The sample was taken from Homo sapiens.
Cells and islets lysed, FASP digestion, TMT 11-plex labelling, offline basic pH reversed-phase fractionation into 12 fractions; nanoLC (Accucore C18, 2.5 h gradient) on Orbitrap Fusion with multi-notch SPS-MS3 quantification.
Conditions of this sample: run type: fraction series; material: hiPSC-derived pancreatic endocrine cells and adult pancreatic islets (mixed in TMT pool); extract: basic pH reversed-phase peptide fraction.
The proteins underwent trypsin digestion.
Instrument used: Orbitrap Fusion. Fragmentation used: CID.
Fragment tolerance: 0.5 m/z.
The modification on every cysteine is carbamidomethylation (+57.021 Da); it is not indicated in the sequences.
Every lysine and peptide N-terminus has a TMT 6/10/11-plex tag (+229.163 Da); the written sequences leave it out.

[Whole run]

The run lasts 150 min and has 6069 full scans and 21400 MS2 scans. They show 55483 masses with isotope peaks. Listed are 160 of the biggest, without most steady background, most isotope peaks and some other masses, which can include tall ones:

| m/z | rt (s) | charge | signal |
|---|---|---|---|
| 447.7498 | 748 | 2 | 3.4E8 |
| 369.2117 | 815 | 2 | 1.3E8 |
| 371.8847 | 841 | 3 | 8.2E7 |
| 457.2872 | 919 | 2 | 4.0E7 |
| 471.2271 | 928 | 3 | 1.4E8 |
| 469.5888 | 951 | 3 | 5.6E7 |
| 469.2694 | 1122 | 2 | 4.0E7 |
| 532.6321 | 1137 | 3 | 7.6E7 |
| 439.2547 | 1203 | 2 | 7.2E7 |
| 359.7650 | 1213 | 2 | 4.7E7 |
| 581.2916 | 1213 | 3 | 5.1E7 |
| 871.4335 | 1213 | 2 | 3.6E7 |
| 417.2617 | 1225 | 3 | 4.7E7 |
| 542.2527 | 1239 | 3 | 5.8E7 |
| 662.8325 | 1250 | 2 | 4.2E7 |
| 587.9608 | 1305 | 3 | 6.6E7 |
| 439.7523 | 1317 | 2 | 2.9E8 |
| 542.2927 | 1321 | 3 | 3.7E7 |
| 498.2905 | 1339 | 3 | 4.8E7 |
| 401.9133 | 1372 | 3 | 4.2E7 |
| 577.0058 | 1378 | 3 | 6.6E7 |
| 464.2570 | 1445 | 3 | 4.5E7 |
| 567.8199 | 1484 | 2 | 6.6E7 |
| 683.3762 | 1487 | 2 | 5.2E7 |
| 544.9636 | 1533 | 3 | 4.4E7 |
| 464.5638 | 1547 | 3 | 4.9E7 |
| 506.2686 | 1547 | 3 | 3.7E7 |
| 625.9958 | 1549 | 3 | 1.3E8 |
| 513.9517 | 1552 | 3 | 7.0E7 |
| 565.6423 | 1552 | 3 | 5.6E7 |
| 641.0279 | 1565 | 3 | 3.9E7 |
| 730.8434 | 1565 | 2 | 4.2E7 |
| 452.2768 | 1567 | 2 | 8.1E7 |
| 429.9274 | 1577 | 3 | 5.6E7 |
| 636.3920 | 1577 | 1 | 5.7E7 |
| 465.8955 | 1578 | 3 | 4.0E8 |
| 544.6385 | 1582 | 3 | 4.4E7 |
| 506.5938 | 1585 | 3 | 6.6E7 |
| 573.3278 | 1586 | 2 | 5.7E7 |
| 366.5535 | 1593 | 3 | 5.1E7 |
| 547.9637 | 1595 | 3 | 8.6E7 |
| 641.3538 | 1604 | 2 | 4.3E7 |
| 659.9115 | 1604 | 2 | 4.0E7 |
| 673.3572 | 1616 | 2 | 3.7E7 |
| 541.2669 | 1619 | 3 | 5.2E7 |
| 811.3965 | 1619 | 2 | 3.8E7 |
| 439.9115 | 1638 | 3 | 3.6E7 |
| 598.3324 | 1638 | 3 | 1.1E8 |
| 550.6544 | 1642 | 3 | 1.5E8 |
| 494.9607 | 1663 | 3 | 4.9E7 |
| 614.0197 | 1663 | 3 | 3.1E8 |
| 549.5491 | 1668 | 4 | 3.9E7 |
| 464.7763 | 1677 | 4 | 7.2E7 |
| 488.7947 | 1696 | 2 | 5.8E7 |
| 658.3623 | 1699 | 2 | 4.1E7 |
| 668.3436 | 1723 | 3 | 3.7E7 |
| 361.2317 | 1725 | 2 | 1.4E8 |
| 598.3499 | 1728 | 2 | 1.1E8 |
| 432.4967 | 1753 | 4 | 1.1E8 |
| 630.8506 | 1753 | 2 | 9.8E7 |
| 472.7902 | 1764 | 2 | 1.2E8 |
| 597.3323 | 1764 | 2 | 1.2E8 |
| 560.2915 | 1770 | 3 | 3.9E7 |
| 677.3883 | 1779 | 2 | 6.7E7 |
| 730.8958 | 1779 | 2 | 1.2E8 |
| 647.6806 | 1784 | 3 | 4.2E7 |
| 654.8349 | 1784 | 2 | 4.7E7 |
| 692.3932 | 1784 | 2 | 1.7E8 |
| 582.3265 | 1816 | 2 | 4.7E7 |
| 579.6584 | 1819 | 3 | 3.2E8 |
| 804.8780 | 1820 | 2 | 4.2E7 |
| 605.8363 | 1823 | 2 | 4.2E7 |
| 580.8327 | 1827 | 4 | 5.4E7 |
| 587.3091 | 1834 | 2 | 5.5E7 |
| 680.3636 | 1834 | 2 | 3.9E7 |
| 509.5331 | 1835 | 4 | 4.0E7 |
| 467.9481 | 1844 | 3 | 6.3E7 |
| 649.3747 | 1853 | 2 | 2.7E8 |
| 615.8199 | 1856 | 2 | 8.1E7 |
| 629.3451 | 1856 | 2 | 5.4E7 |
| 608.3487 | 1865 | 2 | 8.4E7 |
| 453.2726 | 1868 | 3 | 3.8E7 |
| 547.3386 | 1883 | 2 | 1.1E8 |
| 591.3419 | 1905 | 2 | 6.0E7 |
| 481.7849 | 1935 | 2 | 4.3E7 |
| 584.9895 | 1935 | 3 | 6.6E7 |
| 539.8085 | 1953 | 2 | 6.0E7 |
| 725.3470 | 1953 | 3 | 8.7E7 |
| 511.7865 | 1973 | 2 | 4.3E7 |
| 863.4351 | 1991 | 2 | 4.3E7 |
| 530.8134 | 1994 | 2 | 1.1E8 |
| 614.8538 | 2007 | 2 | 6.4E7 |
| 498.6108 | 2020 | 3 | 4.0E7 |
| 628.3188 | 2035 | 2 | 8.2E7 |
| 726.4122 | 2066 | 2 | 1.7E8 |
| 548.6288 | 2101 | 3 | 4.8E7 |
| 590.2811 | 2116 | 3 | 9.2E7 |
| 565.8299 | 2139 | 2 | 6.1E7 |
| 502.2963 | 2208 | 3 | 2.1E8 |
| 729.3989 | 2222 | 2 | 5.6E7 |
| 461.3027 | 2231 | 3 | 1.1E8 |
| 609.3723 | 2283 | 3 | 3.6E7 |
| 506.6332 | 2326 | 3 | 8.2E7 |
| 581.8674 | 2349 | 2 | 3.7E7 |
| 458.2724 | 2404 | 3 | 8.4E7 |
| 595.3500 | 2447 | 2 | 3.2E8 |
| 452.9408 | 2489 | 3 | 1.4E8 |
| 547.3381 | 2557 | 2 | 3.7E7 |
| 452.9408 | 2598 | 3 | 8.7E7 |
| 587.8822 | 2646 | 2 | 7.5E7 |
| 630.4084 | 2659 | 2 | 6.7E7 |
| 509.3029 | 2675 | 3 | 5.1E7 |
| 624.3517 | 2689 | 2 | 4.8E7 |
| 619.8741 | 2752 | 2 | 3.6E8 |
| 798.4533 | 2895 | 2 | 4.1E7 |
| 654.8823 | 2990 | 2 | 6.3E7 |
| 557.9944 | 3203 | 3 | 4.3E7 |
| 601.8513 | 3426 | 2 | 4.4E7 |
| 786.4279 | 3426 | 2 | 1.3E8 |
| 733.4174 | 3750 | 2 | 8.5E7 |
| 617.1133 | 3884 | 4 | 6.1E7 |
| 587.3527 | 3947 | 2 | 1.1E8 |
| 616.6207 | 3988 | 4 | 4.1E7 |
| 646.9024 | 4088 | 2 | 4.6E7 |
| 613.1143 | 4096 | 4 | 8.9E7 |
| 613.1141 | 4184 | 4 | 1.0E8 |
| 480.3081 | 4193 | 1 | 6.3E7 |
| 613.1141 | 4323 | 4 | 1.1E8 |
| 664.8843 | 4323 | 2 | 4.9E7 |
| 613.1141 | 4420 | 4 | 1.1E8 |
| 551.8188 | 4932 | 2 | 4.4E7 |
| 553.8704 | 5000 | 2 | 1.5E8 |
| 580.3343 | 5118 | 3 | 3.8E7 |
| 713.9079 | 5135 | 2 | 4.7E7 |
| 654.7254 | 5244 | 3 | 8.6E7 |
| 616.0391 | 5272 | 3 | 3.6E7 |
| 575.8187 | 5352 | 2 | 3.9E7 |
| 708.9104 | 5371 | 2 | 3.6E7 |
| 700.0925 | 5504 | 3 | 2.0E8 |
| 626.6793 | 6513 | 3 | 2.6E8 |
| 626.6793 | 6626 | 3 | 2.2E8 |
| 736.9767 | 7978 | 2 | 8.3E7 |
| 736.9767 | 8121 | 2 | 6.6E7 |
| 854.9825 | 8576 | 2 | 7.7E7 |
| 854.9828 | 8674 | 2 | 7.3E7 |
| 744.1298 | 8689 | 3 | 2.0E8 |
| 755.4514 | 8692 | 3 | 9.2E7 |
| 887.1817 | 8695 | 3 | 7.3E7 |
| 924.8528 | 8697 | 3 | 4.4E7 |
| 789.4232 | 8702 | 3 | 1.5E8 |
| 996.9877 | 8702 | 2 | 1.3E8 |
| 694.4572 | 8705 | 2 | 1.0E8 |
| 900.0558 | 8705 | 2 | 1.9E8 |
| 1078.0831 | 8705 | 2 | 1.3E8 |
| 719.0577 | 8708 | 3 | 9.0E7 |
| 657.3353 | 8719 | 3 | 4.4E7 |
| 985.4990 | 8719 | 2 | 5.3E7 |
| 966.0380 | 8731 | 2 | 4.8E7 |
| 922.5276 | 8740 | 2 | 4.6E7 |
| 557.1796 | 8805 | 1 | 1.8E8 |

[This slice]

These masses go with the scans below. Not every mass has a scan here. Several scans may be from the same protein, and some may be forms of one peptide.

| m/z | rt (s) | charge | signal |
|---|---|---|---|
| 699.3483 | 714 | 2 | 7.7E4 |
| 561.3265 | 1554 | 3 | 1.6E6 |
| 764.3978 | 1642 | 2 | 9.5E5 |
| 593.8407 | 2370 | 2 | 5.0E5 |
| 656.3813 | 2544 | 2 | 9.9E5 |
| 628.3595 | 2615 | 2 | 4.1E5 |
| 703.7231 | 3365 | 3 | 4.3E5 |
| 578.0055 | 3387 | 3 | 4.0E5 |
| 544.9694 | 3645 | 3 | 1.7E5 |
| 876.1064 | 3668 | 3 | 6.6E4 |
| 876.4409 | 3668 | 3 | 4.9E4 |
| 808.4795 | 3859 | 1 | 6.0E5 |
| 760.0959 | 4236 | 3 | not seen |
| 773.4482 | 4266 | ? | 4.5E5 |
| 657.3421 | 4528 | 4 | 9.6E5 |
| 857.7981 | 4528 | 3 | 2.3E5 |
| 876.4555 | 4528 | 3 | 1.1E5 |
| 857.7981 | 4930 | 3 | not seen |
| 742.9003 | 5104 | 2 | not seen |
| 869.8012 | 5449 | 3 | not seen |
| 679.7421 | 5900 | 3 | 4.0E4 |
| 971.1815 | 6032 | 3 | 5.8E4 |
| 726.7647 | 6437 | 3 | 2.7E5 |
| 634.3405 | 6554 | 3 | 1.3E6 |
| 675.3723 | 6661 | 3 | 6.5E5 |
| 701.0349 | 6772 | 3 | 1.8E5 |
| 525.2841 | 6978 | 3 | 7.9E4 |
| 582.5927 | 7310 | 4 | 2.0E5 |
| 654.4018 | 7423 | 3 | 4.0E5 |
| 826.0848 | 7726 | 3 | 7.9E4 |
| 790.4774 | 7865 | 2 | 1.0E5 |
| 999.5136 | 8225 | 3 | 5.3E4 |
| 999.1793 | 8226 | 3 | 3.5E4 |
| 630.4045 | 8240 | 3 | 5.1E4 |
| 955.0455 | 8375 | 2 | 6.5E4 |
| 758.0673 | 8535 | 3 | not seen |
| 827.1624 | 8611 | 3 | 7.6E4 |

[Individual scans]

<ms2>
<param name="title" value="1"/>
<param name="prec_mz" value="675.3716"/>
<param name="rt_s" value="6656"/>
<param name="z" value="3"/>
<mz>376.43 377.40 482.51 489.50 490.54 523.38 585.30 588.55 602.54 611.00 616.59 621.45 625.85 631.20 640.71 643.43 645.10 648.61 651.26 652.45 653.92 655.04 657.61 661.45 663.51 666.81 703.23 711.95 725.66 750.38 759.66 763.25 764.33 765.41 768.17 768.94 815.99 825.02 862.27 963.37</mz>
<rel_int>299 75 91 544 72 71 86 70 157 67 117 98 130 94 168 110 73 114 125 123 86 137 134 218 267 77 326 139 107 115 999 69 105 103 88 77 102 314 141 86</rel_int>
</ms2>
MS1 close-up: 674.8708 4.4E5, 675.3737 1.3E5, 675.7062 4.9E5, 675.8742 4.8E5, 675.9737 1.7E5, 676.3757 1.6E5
What each peak is: 376.43 is y1 | 377.40 is y1 isotope | 482.51 is b7 2+ | 489.50 is y2 | 490.54 is y2 isotope | 602.54 is y3 | 616.59 is b4 | 625.85 is b10 2+ | 661.45 is b11 2+ | 703.23 is b12-H2O 2+ or y4 | 711.95 is b12 2+ | 759.66 is b13-H2O 2+ | 763.25 is b5 | 815.99 is b14-H2O 2+ | 825.02 is b14 2+
Proposed sequence: DASLM[Oxidation]VTN[Deamidated]DGATILK, probability 95%
Source protein: T-complex protein 1 subunit beta (CCT2, P78371)

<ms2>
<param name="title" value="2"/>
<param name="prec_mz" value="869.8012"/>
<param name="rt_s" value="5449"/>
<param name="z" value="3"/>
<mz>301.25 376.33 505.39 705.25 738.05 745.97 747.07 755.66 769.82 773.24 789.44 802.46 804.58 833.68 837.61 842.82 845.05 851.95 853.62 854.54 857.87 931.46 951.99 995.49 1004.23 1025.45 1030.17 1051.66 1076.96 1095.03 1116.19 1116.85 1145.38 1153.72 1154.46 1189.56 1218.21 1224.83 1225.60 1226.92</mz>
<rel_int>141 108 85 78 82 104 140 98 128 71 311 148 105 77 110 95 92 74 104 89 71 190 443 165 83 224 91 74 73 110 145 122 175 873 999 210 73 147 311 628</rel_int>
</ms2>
What each peak is: 301.25 is b1 | 376.33 is y1 | 505.39 is y2 | 705.25 is b4 | 738.05 is b9 2+ | 745.97 is y8 2+ | 769.82 is y15 3+ | 789.44 is y9 2+ | 802.46 is b5 or b10 2+ | 845.05 is y10-H2O 2+ | 857.87 is b11-H2O 2+ | 931.46 is b12 2+ | 951.99 is y12 2+ | 995.49 is b13 2+ | 1025.45 is y13 2+ | 1116.85 is b15 2+ | 1145.38 is y15-H2O 2+ | 1154.46 is y15 2+
Proposed sequence: APCFPVESKEEEQIEK, probability 99%
Source protein: Microtubule-associated protein 2 (MAP2, P11137)

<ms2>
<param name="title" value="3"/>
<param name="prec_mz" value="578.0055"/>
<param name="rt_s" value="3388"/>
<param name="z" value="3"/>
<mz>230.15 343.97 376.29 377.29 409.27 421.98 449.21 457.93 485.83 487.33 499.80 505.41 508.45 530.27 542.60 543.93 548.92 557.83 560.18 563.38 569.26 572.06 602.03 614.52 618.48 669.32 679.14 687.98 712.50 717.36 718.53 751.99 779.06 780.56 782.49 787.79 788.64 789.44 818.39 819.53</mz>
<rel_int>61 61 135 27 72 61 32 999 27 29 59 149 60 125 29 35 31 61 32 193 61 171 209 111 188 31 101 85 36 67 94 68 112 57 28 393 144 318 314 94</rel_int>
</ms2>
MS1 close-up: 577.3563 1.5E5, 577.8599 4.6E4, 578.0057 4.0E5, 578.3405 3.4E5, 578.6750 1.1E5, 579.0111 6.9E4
What each peak is: 376.29 is y1 | 377.29 is y1 isotope | 457.93 is b6 2+ | 487.33 is y2-H2O | 505.41 is y2 | 508.45 is b7 2+ | 530.27 is b3 | 557.83 is b8 2+ | 572.06 is p-H2O 3+ | 602.03 is y8 2+ | 614.52 is b9 2+ | 618.48 is y3 | 669.32 is b4-NH3 | 679.14 is b10 2+ | 717.36 is y4 | 782.49 is b5-NH3 | 818.39 is y5 | 819.53 is y5 isotope
Proposed sequence: ANDRLDTVLEK, probability 99%
Source protein: Microtubule-associated protein 2 (MAP2, P11137)

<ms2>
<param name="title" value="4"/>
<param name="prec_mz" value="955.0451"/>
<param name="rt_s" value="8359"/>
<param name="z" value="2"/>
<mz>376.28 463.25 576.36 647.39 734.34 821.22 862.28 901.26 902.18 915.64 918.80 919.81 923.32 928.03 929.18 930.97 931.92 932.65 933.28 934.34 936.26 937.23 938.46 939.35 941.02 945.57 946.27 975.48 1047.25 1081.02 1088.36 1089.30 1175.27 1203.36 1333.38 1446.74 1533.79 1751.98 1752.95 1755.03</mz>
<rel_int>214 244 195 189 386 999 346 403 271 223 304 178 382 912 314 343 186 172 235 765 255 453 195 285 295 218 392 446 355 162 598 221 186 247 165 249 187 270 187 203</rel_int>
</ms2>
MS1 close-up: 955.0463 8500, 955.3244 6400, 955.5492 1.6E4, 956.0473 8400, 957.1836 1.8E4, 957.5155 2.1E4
What each peak is: 376.28 is y1 | 463.25 is y2 | 576.36 is y3 | 647.39 is y4 | 734.34 is y5 | 821.22 is b5 | 862.28 is y6 | 934.34 is b6 | 946.27 is p-H2O 2+ | 975.48 is y7 | 1047.25 is b7 | 1088.36 is y8 | 1089.30 is y8 isotope | 1175.27 is b8 | 1203.36 is y9 | 1333.38 is b10 | 1446.74 is b11 or y11-H2O | 1533.79 is b12
Proposed sequence: SQNFDILQSAISK, probability 99%
Source protein: Testis-expressed protein 10 (TEX10, Q9NXF1)

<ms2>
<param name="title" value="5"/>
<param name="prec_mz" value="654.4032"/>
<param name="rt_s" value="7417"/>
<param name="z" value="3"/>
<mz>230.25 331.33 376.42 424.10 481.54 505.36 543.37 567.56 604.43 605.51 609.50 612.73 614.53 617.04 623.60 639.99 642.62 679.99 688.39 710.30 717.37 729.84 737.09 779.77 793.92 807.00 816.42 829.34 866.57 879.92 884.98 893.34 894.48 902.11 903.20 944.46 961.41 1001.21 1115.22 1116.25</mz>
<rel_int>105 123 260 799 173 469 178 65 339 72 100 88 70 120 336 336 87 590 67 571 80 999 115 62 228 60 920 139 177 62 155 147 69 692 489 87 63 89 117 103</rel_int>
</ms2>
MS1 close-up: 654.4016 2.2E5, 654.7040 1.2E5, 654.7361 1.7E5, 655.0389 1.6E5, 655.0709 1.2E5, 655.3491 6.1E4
What each peak is: 331.33 is b1 | 376.42 is y1 | 424.10 is y3 2+ | 481.54 is y4 2+ | 543.37 is b3 | 614.53 is a4 | 617.04 is y7 2+ | 642.62 is b4 | 710.30 is y9 2+ | 737.09 is b10 2+ | 793.92 is b11 2+ | 807.00 is y11-H2O 2+ | 816.42 is b6 or y11 2+
Proposed sequence: TPDVSSALDKLK, probability 99%
Source protein: Apolipoprotein C-I (APOC1, P02654)

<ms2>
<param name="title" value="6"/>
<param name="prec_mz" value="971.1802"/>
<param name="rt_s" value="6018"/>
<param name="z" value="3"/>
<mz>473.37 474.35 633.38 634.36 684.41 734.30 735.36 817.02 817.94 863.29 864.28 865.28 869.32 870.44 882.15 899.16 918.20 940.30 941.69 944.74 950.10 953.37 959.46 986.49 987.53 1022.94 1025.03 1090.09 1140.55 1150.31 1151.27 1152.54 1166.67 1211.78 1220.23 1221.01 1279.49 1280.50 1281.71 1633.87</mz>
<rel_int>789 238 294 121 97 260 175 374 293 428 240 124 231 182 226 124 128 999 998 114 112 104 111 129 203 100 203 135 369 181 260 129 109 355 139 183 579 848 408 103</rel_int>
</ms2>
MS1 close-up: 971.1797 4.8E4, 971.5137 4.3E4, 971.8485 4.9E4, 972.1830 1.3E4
What each peak is: 473.37 is y2 | 474.35 is y2 isotope | 633.38 is y3 | 634.36 is y3 isotope | 684.41 is b5 | 734.30 is y4 | 817.02 is y13 2+ | 863.29 is y5 | 864.28 is y5 isotope | 869.32 is b7 | 940.30 is b8 | 959.46 is b18-H2O 2+ or y6-NH3 | 986.49 is y16 2+ | 1025.03 is b19 2+ | 1140.55 is b21 2+ | 1150.31 is b10 | 1220.23 is b22 2+ | 1279.49 is b11
Proposed sequence: LAAAQGQAPLEPTQDGSAIETCPK, probability 90%
Source protein: Elongation factor-like GTPase 1 (EFL1, Q7Z2Z2)

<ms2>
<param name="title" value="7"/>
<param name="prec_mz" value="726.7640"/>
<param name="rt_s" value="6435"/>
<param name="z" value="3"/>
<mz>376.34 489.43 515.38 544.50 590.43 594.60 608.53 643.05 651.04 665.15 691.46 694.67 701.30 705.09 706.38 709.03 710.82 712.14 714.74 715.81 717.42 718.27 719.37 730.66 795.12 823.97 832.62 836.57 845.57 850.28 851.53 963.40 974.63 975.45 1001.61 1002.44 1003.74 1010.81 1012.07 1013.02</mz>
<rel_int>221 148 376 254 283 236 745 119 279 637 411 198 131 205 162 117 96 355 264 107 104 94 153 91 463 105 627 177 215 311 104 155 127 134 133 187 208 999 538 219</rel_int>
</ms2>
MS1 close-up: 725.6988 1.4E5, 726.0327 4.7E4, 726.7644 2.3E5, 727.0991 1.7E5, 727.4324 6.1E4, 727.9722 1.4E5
What each peak is: 376.34 is y1 | 489.43 is y2 | 515.38 is b3 | 544.50 is b6 2+ | 590.43 is y3 | 608.53 is b7 2+ | 665.15 is b8 2+ | 719.37 is y4 | 730.66 is b9 2+ | 795.12 is b10 2+ | 832.62 is y10 2+ | 836.57 is b11-H2O 2+ | 845.57 is b11 2+ | 850.28 is y5 | 963.40 is y6
Proposed sequence: AVDKTNQLMETLK, probability 99%
Source protein: Golgin subfamily B member 1 (GOLGB1, Q14789)

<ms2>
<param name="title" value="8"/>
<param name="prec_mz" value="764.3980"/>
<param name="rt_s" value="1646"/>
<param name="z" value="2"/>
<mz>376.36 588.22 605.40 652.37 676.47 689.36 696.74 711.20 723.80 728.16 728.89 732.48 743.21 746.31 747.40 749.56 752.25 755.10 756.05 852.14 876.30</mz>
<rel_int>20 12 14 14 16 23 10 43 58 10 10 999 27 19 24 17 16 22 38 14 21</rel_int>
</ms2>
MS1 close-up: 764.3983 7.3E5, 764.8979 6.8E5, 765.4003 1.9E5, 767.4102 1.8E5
What each peak is: 747.40 is b5 | 876.30 is b6
Proposed sequence: NNFAAEM[Oxidation]EK, probability 90%
Source protein: Serine/threonine-protein kinase TAO1 (TAOK1, Q7L7X3)

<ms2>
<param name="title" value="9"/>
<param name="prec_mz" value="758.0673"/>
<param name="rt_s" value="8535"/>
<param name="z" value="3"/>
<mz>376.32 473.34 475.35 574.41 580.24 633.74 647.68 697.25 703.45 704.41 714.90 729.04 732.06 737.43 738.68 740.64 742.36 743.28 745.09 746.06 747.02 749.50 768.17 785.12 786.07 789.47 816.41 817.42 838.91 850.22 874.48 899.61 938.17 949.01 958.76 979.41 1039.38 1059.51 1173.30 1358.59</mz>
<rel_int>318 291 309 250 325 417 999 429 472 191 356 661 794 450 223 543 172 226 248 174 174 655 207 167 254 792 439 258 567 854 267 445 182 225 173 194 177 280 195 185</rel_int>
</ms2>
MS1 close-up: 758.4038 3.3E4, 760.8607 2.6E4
What each peak is: 376.32 is y1 | 475.35 is y2 | 574.41 is y3 | 647.68 is b9 2+ | 703.45 is y4 | 704.41 is y4 isotope | 729.04 is b10 2+ | 740.64 is y10 2+ | 785.12 is b11 2+ | 816.41 is y5 | 817.42 is y5 isotope | 850.22 is b12 2+ | 899.61 is b13 2+
Proposed sequence: EFGTEFTDHYIEVVK, probability 90%
Source protein: Atypical kinase COQ8B, mitochondrial (COQ8B, Q96D53)

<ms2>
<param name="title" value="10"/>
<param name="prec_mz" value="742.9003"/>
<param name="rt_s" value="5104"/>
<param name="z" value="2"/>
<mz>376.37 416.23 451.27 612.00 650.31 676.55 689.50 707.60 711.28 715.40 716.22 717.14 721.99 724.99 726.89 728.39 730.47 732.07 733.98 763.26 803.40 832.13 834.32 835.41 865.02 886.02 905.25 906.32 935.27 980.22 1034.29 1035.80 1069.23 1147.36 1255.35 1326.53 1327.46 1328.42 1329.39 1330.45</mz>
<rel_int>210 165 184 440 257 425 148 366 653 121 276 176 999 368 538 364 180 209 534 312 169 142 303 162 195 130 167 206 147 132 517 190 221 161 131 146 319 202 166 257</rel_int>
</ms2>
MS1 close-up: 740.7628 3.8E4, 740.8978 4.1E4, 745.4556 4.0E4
What each peak is: 416.23 is b2 | 451.27 is y3 | 650.31 is b4 | 721.99 is y6 | 733.98 is p-H2O 2+ | 763.26 is b5 | 834.32 is b6 | 905.25 is b7 | 906.32 is y8 | 1034.29 is b8 | 1069.23 is y9 | 1147.36 is b9
Proposed sequence: GEYALAAELYR, probability 99%
Source protein: E3 ubiquitin-protein ligase SHPRH (SHPRH, Q149N8)

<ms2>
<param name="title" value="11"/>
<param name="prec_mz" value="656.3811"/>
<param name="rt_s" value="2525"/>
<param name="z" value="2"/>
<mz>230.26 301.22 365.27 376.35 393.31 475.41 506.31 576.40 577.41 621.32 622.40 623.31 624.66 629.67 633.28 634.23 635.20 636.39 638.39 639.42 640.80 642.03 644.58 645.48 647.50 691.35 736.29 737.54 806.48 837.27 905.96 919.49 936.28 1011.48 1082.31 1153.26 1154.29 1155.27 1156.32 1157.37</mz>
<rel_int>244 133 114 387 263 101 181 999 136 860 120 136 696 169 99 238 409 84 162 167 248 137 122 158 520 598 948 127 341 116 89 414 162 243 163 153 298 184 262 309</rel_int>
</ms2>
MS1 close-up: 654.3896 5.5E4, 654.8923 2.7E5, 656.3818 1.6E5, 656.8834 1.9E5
What each peak is: 365.27 is a1 | 376.35 is y1 | 393.31 is b1 | 475.41 is y2 | 506.31 is b2 | 576.40 is y3 | 577.41 is y3 isotope | 621.32 is b3 | 622.40 is b3 isotope | 647.50 is p-H2O 2+ | 691.35 is y4 | 736.29 is b4 | 806.48 is y5 | 837.27 is b5 | 919.49 is y6 | 936.28 is b6
Proposed sequence: YIDDTVK, probability 99%
Source protein: PHD finger protein 3 (PHF3, Q92576)

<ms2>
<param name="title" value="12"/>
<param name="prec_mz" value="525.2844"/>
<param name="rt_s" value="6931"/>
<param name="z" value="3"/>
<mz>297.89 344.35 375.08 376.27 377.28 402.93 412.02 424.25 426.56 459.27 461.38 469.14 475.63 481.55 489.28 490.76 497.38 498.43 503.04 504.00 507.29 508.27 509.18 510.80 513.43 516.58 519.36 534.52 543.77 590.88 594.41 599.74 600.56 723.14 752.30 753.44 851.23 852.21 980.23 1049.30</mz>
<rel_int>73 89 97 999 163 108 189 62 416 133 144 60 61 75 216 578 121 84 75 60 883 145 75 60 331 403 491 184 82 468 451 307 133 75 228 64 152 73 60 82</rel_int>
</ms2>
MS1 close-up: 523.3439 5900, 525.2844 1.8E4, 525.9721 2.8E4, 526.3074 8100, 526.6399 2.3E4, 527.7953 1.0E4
What each peak is: 297.89 is y3 2+ | 376.27 is y1 | 402.93 is y5-H2O 2+ | 412.02 is y5 2+ | 426.56 is b5 2+ | 469.14 is y6 2+ | 489.28 is y2-H2O | 490.76 is b6 2+ | 507.29 is y2 | 508.27 is y2 isotope | 519.36 is p-H2O 3+ | 594.41 is y3 | 599.74 is b8 2+ or y8 2+ | 752.30 is b4 | 753.44 is b4 isotope | 851.23 is b5 | 852.21 is b5 isotope
Proposed sequence: M[Oxidation]IFDVESMK, probability 99%
Source protein: Poly [ADP-ribose] polymerase 1 (PARP1, P09874)

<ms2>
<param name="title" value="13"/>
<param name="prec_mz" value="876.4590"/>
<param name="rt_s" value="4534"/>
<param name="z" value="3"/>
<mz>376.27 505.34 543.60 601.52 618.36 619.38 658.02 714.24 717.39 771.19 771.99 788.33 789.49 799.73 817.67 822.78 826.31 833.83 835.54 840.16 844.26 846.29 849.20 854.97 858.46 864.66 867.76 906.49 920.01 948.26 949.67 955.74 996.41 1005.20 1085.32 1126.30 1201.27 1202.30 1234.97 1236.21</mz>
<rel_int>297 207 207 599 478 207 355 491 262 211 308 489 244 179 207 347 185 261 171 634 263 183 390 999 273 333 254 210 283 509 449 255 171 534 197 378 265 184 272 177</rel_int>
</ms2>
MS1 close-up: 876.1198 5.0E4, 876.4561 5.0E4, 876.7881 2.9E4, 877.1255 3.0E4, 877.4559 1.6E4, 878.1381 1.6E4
What each peak is: 376.27 is y1 | 505.34 is y2 | 543.60 is b7 2+ or y7 2+ | 601.52 is b8 2+ or b3 | 618.36 is y3 | 619.38 is y3 isotope | 658.02 is b9 2+ | 714.24 is b10 2+ | 717.39 is y4 | 771.19 is y11 2+ or b11 2+ | 788.33 is y5 | 789.49 is y5 isotope | 799.73 is y12 2+ | 840.16 is b12 2+ | 920.01 is b13 2+ | 948.26 is y6 | 949.67 is y14 2+ | 955.74 is b14 2+ | 996.41 is b15-NH3 2+ or b15-H2O 2+ | 1005.20 is b15 2+ | 1085.32 is y7 | 1126.30 is b17 2+ | 1201.27 is b8 | 1202.30 is b8 isotope
Proposed sequence: ENQQHYGDLLNHCAVLEK at M+1, probability 95%
Source protein: Golgin subfamily B member 1 (GOLGB1, Q14789)

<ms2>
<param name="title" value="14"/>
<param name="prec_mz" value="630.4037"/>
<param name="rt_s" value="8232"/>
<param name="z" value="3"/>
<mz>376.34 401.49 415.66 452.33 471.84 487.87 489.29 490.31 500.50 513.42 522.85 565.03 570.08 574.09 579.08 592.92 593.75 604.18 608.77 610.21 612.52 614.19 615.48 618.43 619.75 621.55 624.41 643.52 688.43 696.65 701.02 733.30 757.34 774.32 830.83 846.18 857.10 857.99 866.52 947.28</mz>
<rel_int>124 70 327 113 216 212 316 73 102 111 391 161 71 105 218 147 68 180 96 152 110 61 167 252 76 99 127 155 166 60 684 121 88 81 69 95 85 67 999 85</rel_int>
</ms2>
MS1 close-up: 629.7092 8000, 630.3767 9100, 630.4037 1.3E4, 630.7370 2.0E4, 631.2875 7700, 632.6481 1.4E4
What each peak is: 376.34 is y1 | 415.66 is b3 2+ | 471.84 is b4 2+ | 489.29 is y2 | 490.31 is y2 isotope | 513.42 is b5-H2O 2+ | 579.08 is b6 2+ | 604.18 is y3 | 624.41 is p-H2O 3+ | 643.52 is b7 2+ | 701.02 is b8 2+ | 733.30 is y4 | 757.34 is b9 2+ | 774.32 is y9 2+
Proposed sequence: LKELTLEDLK, probability 99%
Source protein: Monocyte differentiation antigen CD14 (CD14, P08571)

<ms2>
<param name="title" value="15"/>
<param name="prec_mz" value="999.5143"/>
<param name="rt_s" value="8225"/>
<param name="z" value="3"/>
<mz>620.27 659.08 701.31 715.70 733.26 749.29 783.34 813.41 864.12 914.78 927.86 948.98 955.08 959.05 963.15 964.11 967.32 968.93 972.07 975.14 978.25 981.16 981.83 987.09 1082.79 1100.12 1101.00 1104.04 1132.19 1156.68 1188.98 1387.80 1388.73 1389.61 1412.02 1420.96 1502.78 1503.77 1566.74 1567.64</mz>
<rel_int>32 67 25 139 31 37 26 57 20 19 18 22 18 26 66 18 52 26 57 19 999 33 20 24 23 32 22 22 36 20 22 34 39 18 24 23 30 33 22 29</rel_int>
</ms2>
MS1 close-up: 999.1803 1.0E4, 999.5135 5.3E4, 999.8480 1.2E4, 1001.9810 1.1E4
What each peak is: 620.27 is b3 | 715.70 is b8 2+ | 733.26 is b4 | 864.12 is b11 2+ | 1132.19 is y17 2+ | 1566.74 is y13
Proposed sequence: CTELPEKLPVTTEM[Oxidation]VECSLER at M+1, probability 85%; other, probability 15%
Source protein: Polyunsaturated fatty acid 5-lipoxygenase (ALOX5, P09917)

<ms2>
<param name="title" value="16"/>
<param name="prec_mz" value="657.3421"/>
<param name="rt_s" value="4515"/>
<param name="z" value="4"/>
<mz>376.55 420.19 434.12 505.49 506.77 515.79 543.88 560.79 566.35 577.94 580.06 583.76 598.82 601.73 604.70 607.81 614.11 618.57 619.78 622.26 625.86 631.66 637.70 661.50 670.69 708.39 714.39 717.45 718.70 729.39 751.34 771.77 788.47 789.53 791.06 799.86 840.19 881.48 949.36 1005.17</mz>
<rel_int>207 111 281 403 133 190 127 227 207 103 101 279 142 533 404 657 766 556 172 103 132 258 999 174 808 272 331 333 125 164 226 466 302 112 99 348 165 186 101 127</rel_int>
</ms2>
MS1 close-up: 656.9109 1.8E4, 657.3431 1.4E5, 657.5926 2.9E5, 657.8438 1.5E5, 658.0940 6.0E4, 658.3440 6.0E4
What each peak is: 376.55 is y1 | 434.12 is b5 2+ | 505.49 is y2 | 601.73 is b8 2+ or b3 | 614.11 is b13 3+ | 618.57 is y3 | 637.70 is b14 3+ | 670.69 is b15 3+ | 708.39 is b16 3+ | 714.39 is b10 2+ | 717.45 is y4 | 729.39 is b4 | 771.77 is b11 2+ | 788.47 is y5 | 789.53 is y5 isotope | 799.86 is y12 2+ | 840.19 is b12 2+
Proposed sequence: ENQQHYGDLLNHCAVLEK, probability 99%
Source protein: Golgin subfamily B member 1 (GOLGB1, Q14789)

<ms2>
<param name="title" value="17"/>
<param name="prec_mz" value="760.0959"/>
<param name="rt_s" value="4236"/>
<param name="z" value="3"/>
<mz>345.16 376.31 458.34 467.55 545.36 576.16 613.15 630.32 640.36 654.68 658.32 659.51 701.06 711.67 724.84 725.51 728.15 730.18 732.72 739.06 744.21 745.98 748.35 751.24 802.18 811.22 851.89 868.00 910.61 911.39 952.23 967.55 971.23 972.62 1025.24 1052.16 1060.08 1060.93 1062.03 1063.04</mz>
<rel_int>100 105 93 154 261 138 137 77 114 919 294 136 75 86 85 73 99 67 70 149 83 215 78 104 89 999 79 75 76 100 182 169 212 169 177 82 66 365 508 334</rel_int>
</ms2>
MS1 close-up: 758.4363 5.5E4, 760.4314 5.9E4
What each peak is: 345.16 is b1 | 376.31 is y1 | 458.34 is b2 | 467.55 is y4 2+ | 545.36 is b3 | 576.16 is y3 | 630.32 is a4 | 640.36 is b4-H2O | 654.68 is y8 2+ | 658.32 is b4 | 659.51 is b4 isotope | 802.18 is y11-H2O 2+ | 811.22 is y11 2+ | 851.89 is b12 2+ | 911.39 is y13 2+ | 952.23 is b14 2+ | 967.55 is y14 2+
Proposed sequence: DLSIPTDASSEKAEK, probability 99%
Source protein: Microtubule-associated protein 2 (MAP2, P11137)

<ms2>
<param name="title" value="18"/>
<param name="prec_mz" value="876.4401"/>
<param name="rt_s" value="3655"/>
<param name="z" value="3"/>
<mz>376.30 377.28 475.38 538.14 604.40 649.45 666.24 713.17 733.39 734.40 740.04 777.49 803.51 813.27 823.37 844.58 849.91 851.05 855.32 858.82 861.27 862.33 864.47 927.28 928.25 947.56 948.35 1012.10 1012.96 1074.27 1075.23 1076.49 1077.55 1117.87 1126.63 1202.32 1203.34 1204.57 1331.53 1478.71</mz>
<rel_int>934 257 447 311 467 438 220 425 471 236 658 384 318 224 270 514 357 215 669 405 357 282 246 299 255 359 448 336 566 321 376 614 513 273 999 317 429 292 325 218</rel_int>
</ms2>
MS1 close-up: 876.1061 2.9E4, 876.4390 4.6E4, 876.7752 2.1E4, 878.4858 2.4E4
What each peak is: 376.30 is y1 | 377.28 is y1 isotope | 475.38 is y2 | 604.40 is y3 | 666.24 is b9 2+ or b4-H2O | 713.17 is y9 2+ | 733.39 is y4 | 734.40 is y4 isotope | 740.04 is b10 2+ | 777.49 is y10 2+ | 813.27 is b5 | 861.27 is y5 | 927.28 is b6 | 948.35 is b13 2+ | 1117.87 is b16-H2O 2+ or b16-NH3 2+ | 1126.63 is b16 2+ | 1331.53 is b9 | 1478.71 is b10
Proposed sequence: VINQENFQQ[Deamidated]M[Oxidation]CQQEEVK, probability 40%; VINQENFQQM[Oxidation]CQQEEVK at M+1, probability 20%; VINQENFQ[Deamidated]QM[Oxidation]CQQEEVK, probability 15%; VINQEN[Deamidated]FQQM[Oxidation]CQQEEVK, probability 10%; other, probability 15%
Deamidation and a 13C precursor both add about 1 Da.
Source protein: Exportin-4 (XPO4, Q9C0E2)

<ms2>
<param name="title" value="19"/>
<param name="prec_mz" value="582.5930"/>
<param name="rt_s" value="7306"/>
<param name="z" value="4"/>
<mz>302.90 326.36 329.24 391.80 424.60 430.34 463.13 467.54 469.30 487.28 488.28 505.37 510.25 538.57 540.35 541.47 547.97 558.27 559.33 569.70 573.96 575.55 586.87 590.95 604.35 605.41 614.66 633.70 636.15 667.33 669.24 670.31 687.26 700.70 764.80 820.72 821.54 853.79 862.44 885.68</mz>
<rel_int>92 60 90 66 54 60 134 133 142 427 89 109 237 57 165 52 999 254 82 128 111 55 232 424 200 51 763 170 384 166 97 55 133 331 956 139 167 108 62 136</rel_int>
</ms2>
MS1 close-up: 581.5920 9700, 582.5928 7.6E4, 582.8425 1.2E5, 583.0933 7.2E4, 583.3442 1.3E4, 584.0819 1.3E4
What each peak is: 329.24 is y3 | 391.80 is y8-H2O 2+ | 430.34 is y4 | 469.30 is y5-H2O | 487.28 is y5 | 505.37 is b2 | 540.35 is y6-H2O | 541.47 is y6-H2O isotope | 558.27 is y6 | 559.33 is y6 isotope | 575.55 is y14 3+ | 586.87 is b6 2+ | 604.35 is b3 | 605.41 is b3 isotope | 636.15 is b7 2+ | 669.24 is y7-H2O | 687.26 is y7 | 700.70 is b8 2+ | 764.80 is b9 2+ | 862.44 is y14 2+ | 885.68 is b11 2+
Proposed sequence: QFVPIKVEQIEAGTPGR, probability 99%
Source protein: Thioredoxin reductase 1, cytoplasmic (TXNRD1, Q16881)

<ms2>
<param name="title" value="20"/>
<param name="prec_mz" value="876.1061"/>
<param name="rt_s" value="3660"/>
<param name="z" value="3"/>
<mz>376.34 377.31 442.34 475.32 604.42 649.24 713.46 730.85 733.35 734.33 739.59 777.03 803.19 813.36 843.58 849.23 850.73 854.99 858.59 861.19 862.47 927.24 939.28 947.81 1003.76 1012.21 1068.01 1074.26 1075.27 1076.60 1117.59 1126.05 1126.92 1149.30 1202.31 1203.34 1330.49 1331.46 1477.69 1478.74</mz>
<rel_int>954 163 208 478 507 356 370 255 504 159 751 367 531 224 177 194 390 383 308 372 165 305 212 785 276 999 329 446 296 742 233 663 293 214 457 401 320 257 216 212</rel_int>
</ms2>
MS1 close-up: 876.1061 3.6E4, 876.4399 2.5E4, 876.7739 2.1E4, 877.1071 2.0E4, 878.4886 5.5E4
What each peak is: 376.34 is y1 | 377.31 is y1 isotope | 442.34 is b2 | 475.32 is y2 | 604.42 is y3 | 649.24 is y8 2+ | 730.85 is b10-NH3 2+ or b10-H2O 2+ | 733.35 is y4 | 734.33 is y4 isotope | 739.59 is b10 2+ | 777.03 is y10 2+ | 813.36 is b5 | 850.73 is y11 2+ | 861.19 is y5 | 927.24 is b6 | 947.81 is b13 2+ | 1012.21 is b14 2+ | 1074.26 is b7 | 1075.27 is b7 isotope | 1076.60 is b15 2+ | 1126.05 is b16 2+ | 1149.30 is y7 or y16 2+ | 1202.31 is b8 | 1203.34 is b8 isotope | 1330.49 is b9 | 1331.46 is b9 isotope | 1477.69 is b10 | 1478.74 is b10 isotope
Proposed sequence: VINQENFQQM[Oxidation]CQQEEVK, probability 99%
Source protein: Exportin-4 (XPO4, Q9C0E2)

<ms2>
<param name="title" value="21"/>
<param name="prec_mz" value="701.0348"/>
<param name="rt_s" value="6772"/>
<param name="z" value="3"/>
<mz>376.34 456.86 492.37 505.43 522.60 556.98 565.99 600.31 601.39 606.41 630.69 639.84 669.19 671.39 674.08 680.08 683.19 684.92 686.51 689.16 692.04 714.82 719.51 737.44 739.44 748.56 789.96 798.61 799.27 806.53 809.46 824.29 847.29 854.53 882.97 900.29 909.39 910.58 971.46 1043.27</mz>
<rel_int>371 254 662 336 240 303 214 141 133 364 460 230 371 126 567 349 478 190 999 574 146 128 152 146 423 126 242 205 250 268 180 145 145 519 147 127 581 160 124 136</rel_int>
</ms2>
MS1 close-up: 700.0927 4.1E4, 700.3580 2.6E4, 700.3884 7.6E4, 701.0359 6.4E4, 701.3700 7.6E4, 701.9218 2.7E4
What each peak is: 376.34 is y1 | 505.43 is y2 | 522.60 is b7 2+ | 556.98 is b8-H2O 2+ | 565.99 is b8 2+ | 606.41 is y3 | 674.08 is b10-H2O 2+ | 683.19 is b10 2+ | 719.51 is y4-H2O | 737.44 is y4 | 739.44 is b11-H2O 2+ | 748.56 is b11 2+ | 789.96 is b12-H2O 2+ | 799.27 is b12 2+ | 824.29 is y5 | 854.53 is b13-H2O 2+ | 971.46 is y6
Proposed sequence: DQQVTEISFSMTEK, probability 99%
Source protein: Golgin subfamily B member 1 (GOLGB1, Q14789)

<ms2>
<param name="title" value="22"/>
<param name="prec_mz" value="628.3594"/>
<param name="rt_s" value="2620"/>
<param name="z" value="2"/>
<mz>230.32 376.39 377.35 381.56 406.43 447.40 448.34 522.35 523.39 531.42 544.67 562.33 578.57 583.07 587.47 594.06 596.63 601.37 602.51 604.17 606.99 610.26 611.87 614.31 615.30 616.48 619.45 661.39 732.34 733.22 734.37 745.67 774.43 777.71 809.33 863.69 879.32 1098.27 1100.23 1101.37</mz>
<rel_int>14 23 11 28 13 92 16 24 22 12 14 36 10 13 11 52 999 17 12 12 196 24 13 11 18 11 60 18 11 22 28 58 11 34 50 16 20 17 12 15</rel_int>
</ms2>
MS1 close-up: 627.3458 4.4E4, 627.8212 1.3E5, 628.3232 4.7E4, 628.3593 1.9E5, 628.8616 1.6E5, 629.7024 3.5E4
What each peak is: 376.39 is y1 | 447.40 is y2 | 448.34 is y2 isotope | 562.33 is y3 | 619.45 is p-H2O 2+ | 809.33 is b5 | 879.32 is y6
Proposed sequence: M[Oxidation]FAVDAK, probability 90%
Source protein: Elongation factor-like GTPase 1 (EFL1, Q7Z2Z2)

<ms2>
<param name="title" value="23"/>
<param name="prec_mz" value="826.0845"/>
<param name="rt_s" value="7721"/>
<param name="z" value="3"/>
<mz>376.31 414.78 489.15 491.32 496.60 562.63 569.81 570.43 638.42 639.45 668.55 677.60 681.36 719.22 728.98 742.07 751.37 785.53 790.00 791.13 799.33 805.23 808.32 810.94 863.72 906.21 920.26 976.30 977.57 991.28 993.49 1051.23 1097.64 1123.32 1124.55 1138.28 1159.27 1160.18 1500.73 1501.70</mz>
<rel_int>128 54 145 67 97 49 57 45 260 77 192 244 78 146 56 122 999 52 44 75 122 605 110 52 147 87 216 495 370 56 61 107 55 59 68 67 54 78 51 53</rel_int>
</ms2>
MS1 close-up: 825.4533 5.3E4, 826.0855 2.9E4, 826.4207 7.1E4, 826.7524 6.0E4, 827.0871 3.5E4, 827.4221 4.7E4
What each peak is: 376.31 is y1 | 414.78 is b5 2+ | 489.15 is y6 2+ | 491.32 is y2 | 496.60 is b6 2+ | 569.81 is b7 2+ | 638.42 is y3 | 639.45 is y3 isotope | 668.55 is b9-H2O 2+ | 677.60 is b9 2+ | 681.36 is b4 | 742.07 is b10-H2O 2+ | 751.37 is y4 | 799.33 is b11 2+ | 863.72 is b12 2+ | 920.26 is b13 2+ | 1051.23 is b15 2+ | 1500.73 is b10 | 1501.70 is b10 isotope
Proposed sequence: DQAHFYFSQM[Oxidation]PQIFDK, probability 99%
Source protein: Cdc42-interacting protein 4 (TRIP10, Q15642)

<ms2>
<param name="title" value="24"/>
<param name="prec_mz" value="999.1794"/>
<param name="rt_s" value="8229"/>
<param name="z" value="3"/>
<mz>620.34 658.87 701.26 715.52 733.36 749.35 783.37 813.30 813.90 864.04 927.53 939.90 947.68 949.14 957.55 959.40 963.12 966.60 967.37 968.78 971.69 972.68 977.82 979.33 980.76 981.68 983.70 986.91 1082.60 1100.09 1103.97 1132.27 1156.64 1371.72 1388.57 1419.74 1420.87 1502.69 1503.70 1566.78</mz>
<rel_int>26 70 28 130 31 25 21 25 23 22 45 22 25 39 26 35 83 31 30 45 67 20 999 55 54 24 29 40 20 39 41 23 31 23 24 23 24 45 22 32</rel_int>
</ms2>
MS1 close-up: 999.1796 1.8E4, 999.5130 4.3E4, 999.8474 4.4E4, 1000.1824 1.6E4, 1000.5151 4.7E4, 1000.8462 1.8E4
What each peak is: 620.34 is b3 | 658.87 is b7 2+ | 715.52 is b8 2+ or b4-H2O | 733.36 is b4 | 959.40 is b6 | 979.33 is b13 2+ | 1132.27 is y17 2+ | 1566.78 is y13
Proposed sequence: CTELPEKLPVTTEM[Oxidation]VECSLER, probability 90%
Source protein: Polyunsaturated fatty acid 5-lipoxygenase (ALOX5, P09917)

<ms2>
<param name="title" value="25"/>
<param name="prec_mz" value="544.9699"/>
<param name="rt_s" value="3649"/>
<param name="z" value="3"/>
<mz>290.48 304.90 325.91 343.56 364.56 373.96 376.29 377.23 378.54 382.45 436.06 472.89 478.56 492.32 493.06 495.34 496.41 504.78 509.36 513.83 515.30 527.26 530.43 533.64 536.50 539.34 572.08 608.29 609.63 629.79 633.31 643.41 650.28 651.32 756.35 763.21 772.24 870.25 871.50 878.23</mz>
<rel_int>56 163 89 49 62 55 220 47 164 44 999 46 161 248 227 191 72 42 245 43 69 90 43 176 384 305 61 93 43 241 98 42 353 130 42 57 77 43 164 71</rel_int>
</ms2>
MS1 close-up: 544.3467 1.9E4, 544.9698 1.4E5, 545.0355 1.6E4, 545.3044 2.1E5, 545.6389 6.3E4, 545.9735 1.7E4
What each peak is: 304.90 is b3 2+ | 325.91 is y3 2+ | 376.29 is y1 | 377.23 is y1 isotope | 378.54 is b4 2+ | 382.45 is y4 2+ | 436.06 is b5 2+ | 492.32 is b6 2+ | 495.34 is b2 | 496.41 is b2 isotope | 536.50 is y2 | 539.34 is p-H2O 3+ | 608.29 is b3 | 633.31 is y3-NH3 | 650.28 is y3 | 651.32 is y3 isotope | 870.25 is b5
Proposed sequence: QHLFDLNCK, probability 99%
Source protein: PHD finger protein 3 (PHF3, Q92576)

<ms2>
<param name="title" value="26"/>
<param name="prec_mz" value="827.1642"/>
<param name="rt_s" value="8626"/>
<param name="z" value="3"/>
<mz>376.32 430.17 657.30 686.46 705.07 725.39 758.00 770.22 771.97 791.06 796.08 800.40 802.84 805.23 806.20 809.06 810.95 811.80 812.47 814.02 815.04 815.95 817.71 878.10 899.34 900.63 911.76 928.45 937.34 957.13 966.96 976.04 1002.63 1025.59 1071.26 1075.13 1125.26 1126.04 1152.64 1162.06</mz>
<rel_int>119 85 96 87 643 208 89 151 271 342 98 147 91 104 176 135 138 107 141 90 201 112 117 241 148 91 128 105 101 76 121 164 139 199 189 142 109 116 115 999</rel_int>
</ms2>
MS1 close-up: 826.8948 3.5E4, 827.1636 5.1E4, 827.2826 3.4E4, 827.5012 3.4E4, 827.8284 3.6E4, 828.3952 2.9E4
What each peak is: 376.32 is y1 | 430.17 is b2 | 657.30 is b4 | 705.07 is y8 2+ | 725.39 is y4 | 770.22 is b5 | 771.97 is b10 2+ | 791.06 is y10 2+ | 878.10 is b12 2+ | 899.34 is b6 | 911.76 is y12 2+ | 928.45 is b13 2+ or a7 | 937.34 is y6 | 976.04 is y13 2+ | 1025.59 is y14 2+ | 1071.26 is b8 | 1075.13 is y15 2+
Proposed sequence: TVVQLEGDNKLVTTFK, probability 99%
Source protein: Fatty acid-binding protein, liver (FABP1, P07148) (or a close relative)

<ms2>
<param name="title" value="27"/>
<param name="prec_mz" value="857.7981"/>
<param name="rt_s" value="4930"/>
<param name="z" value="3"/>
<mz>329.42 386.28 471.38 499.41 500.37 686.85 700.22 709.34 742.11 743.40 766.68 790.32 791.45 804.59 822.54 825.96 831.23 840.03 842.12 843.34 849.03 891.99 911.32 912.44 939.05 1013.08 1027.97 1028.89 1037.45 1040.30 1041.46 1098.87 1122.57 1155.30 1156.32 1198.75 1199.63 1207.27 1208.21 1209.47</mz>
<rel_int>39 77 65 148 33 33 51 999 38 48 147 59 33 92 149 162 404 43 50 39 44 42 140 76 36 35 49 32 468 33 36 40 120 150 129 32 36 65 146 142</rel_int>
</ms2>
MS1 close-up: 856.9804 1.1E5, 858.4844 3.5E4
What each peak is: 386.28 is b2 | 471.38 is a3 | 499.41 is b3 | 500.37 is b3 isotope | 709.34 is y12 2+ | 766.68 is y13 2+ | 790.32 is y6 | 791.45 is y6 isotope | 831.23 is y14 2+ | 911.32 is b7 | 912.44 is b7 isotope | 939.05 is y16 2+ | 1037.45 is y18 2+ | 1040.30 is b8 | 1122.57 is y20 2+ | 1155.30 is b9 | 1156.32 is b9 isotope
Proposed sequence: VGIPVTDEN[Deamidated]GNRLGESANAAK, probability 90%; VGIPVTDENGN[Deamidated]RLGESANAAK, probability 5%
The peaks do not settle the modification site.
Source protein: Sideroflexin-1 (SFXN1, Q9H9B4)

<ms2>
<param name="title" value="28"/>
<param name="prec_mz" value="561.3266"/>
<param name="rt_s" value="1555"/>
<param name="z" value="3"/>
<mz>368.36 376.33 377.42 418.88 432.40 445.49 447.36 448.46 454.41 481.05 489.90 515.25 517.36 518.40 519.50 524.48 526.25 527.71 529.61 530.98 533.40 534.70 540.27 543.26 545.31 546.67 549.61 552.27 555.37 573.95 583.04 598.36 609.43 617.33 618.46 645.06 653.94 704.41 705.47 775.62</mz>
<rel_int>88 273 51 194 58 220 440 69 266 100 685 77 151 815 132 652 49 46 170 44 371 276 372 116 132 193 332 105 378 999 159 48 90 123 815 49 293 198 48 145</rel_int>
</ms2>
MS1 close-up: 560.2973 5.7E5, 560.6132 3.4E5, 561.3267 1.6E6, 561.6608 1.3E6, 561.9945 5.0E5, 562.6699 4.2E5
What each peak is: 368.36 is b5 2+ | 376.33 is y1 | 377.42 is y1 isotope | 418.88 is b6 2+ | 445.49 is b7-H2O 2+ | 447.36 is y2 | 448.46 is y2 isotope | 454.41 is b7 2+ | 481.05 is b8-H2O 2+ | 489.90 is b8 2+ | 518.40 is y3 | 519.50 is y3 isotope | 524.48 is b9-H2O 2+ | 533.40 is b9 2+ | 555.37 is p-H2O 3+ | 573.95 is b10-H2O 2+ | 583.04 is b10 2+ | 598.36 is b4 | 609.43 is b11-H2O 2+ | 617.33 is y4 | 618.46 is b11 2+ | 645.06 is b12-H2O 2+ | 653.94 is b12 2+ | 704.41 is y5 | 705.47 is y5 isotope | 775.62 is y6
Proposed sequence: AEPAHTAASVAAK, probability 99%
Source protein: Mitogen-activated protein kinase 7 (MAPK7, Q13164)

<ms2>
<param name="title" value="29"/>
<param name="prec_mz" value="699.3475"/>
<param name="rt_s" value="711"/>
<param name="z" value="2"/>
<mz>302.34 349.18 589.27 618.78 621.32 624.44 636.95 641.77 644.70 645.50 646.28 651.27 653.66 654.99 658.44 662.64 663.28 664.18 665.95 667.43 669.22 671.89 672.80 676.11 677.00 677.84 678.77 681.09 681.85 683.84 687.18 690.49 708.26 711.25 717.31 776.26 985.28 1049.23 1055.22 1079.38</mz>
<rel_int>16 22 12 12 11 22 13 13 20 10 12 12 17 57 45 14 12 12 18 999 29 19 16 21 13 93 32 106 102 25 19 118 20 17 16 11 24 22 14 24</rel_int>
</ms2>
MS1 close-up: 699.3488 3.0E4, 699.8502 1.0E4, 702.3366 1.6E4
What each peak is: 349.18 is y3 | 658.44 is a4 | 669.22 is b4-NH3 | 690.49 is p-H2O 2+
Proposed sequence: ITNQM[Oxidation]TDSSR, probability 60%; other, probability 40%
Source protein: Disheveled-associated activator of morphogenesis 1 (DAAM1, Q9Y4D1), if the peptide is right

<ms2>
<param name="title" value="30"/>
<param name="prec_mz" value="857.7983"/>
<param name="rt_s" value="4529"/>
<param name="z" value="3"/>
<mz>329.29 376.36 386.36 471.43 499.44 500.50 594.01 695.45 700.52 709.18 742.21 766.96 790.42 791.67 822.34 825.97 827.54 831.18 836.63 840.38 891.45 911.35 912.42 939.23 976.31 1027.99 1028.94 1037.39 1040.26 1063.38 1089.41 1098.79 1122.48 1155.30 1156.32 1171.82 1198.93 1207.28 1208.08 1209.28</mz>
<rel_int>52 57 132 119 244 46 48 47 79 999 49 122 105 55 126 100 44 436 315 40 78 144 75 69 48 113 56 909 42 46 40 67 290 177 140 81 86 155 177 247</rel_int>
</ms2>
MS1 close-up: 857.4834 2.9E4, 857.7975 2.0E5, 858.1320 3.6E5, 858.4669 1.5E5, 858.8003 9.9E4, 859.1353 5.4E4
The same precursor as scan 27, but 7 min earlier. Shared peaks include that scan's b3, b7, y6, y12 2+, y14 2+, y16 2+, y18 2+ and y20 2+.
What each peak is: 329.29 is b1 | 376.36 is y1 | 386.36 is b2 | 471.43 is a3 | 499.44 is b3 | 500.50 is b3 isotope | 695.45 is b5 | 709.18 is y12 2+ | 790.42 is y6 | 822.34 is y14-NH3 2+ or y14-H2O 2+ | 831.18 is y14 2+ | 891.45 is b15 2+ | 911.35 is b7 | 912.42 is b7 isotope | 939.23 is y16 2+ | 976.31 is y8 | 1027.99 is b18 2+ or y18-H2O 2+ | 1037.39 is y18 2+ | 1063.38 is b19 2+ | 1098.79 is b20 2+ | 1122.48 is y20 2+
Proposed sequence: VGIPVTDEN[Deamidated]GNRLGESANAAK, probability 95%
Source protein: Sideroflexin-1 (SFXN1, Q9H9B4)

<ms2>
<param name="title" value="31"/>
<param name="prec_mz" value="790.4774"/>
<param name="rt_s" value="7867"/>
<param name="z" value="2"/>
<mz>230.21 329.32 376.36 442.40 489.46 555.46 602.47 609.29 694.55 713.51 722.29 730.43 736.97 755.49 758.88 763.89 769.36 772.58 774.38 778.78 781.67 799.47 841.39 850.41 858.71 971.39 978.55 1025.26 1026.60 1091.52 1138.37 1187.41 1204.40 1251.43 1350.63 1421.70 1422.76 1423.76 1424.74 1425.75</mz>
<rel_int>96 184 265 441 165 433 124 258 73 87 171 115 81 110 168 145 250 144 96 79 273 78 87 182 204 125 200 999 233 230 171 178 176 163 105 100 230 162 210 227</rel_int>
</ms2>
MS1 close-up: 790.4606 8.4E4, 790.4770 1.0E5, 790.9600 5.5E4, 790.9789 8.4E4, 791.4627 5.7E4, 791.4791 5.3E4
What each peak is: 376.36 is y1 | 489.46 is y2 | 602.47 is y3 | 609.29 is b3 | 694.55 is a4 | 713.51 is y4-NH3 | 722.29 is b4 | 730.43 is y4 | 781.67 is p-H2O 2+ | 850.41 is b5 | 858.71 is y5 | 971.39 is y6 | 978.55 is b6 | 1091.52 is b7 | 1204.40 is b8
Proposed sequence: YSEIQQLLK, probability 99%
Source protein: Zinc finger FYVE domain-containing protein 26 (ZFYVE26, Q68DK2)

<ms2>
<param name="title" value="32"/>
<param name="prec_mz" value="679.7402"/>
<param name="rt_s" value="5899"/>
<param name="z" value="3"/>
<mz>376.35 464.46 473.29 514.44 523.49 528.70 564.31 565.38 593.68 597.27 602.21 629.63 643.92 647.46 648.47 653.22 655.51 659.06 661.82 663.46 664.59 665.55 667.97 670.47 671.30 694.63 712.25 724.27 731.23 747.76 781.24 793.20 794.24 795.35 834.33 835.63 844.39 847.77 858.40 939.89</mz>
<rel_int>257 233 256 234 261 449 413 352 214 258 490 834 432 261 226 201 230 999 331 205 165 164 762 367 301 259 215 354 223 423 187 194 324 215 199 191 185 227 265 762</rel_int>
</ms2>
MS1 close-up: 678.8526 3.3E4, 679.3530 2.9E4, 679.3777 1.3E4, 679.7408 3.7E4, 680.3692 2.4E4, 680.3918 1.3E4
What each peak is: 464.46 is b4 2+ | 528.70 is b5 2+ | 597.27 is y6-NH3 | 602.21 is b6 2+ | 712.25 is b8 2+ | 747.76 is b9 2+ | 834.33 is y8 | 847.77 is y13 2+
Proposed sequence: LKINQFYGAPTAVR at M+1, probability 70%; other, probability 30%
Source protein: Acetyl-coenzyme A synthetase 2-like, mitochondrial (ACSS1, Q9NUB1), if the peptide is right

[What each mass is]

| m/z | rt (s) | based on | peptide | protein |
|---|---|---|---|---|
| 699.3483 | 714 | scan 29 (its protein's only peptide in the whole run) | ITNQM[Oxidation]TDSSR (uncertain) | DAAM1, if the peptide is right (rests on one peptide) |
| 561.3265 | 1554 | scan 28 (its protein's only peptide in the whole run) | AEPAHTAASVAAK | MAPK7 (rests on one peptide) |
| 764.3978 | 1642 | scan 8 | NNFAAEM[Oxidation]EK | TAOK1 |
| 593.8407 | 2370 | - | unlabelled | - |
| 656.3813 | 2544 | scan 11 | YIDDTVK | PHF3 |
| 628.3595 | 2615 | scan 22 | M[Oxidation]FAVDAK | EFL1 |
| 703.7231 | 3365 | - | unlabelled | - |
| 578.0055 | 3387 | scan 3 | ANDRLDTVLEK | MAP2 |
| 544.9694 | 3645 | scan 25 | QHLFDLNCK | PHF3 |
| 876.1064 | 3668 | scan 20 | VINQENFQQM[Oxidation]CQQEEVK | XPO4 |
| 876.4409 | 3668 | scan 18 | VINQENFQQ[Deamidated]M[Oxidation]CQQEEVK (uncertain) | XPO4 |
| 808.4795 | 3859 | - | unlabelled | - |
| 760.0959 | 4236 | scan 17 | DLSIPTDASSEKAEK | MAP2 |
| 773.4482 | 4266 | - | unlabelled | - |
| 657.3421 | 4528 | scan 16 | ENQQHYGDLLNHCAVLEK | GOLGB1 |
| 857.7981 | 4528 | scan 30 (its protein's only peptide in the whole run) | VGIPVTDEN[Deamidated]GNRLGESANAAK | SFXN1 (rests on one peptide) |
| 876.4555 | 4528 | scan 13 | ENQQHYGDLLNHCAVLEK at M+1 | GOLGB1 |
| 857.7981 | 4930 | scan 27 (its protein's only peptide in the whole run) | VGIPVTDEN[Deamidated]GNRLGESANAAK (site uncertain) | SFXN1 (rests on one peptide) |
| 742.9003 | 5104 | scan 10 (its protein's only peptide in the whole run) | GEYALAAELYR | SHPRH (rests on one peptide) |
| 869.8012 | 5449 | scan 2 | APCFPVESKEEEQIEK | MAP2 |
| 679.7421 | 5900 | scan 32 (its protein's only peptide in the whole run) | LKINQFYGAPTAVR at M+1 (uncertain) | ACSS1, if the peptide is right (rests on one peptide) |
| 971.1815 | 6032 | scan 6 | LAAAQGQAPLEPTQDGSAIETCPK | EFL1 |
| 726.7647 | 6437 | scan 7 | AVDKTNQLMETLK | GOLGB1 |
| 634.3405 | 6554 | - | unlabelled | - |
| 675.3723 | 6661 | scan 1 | DASLM[Oxidation]VTN[Deamidated]DGATILK | CCT2 |
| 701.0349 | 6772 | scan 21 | DQQVTEISFSMTEK | GOLGB1 |
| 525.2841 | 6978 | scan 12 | M[Oxidation]IFDVESMK | PARP1 |
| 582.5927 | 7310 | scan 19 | QFVPIKVEQIEAGTPGR | TXNRD1 |
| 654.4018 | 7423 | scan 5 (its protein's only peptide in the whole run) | TPDVSSALDKLK | APOC1 (rests on one peptide) |
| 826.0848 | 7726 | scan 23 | DQAHFYFSQM[Oxidation]PQIFDK | TRIP10 |
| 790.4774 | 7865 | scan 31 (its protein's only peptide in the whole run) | YSEIQQLLK | ZFYVE26 (rests on one peptide) |
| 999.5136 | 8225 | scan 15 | CTELPEKLPVTTEM[Oxidation]VECSLER at M+1 | ALOX5 |
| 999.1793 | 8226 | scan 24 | CTELPEKLPVTTEM[Oxidation]VECSLER | ALOX5 |
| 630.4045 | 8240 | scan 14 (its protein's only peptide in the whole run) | LKELTLEDLK | CD14 (rests on one peptide) |
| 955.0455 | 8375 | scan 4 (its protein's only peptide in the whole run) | SQNFDILQSAISK | TEX10 (rests on one peptide) |
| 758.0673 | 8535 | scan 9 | EFGTEFTDHYIEVVK | COQ8B |
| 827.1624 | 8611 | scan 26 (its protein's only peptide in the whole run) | TVVQLEGDNKLVTTFK | FABP1 (or a close relative) (rests on one peptide) |

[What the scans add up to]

- Scans 2, 3 and 17: 3 peptides of Microtubule-associated protein 2 (MAP2, P11137). These scans cover residues 756-771, 956-966 and 1003-1017 of its 1827 residues.
- Scans 6 and 22: 2 peptides of Elongation factor-like GTPase 1 (EFL1, Q7Z2Z2). These scans cover residues 417-423 and 453-476 of its 1120 residues.
- Scans 7, 13, 16 and 21: 3 peptides of Golgin subfamily B member 1 (GOLGB1, Q14789). These scans cover residues 900-913, 2434-2446 and 3078-3095 of its 3259 residues.
- Scans 11 and 25: 2 peptides of PHD finger protein 3 (PHF3, Q92576). These scans cover residues 818-824 and 1111-1119 of its 2039 residues.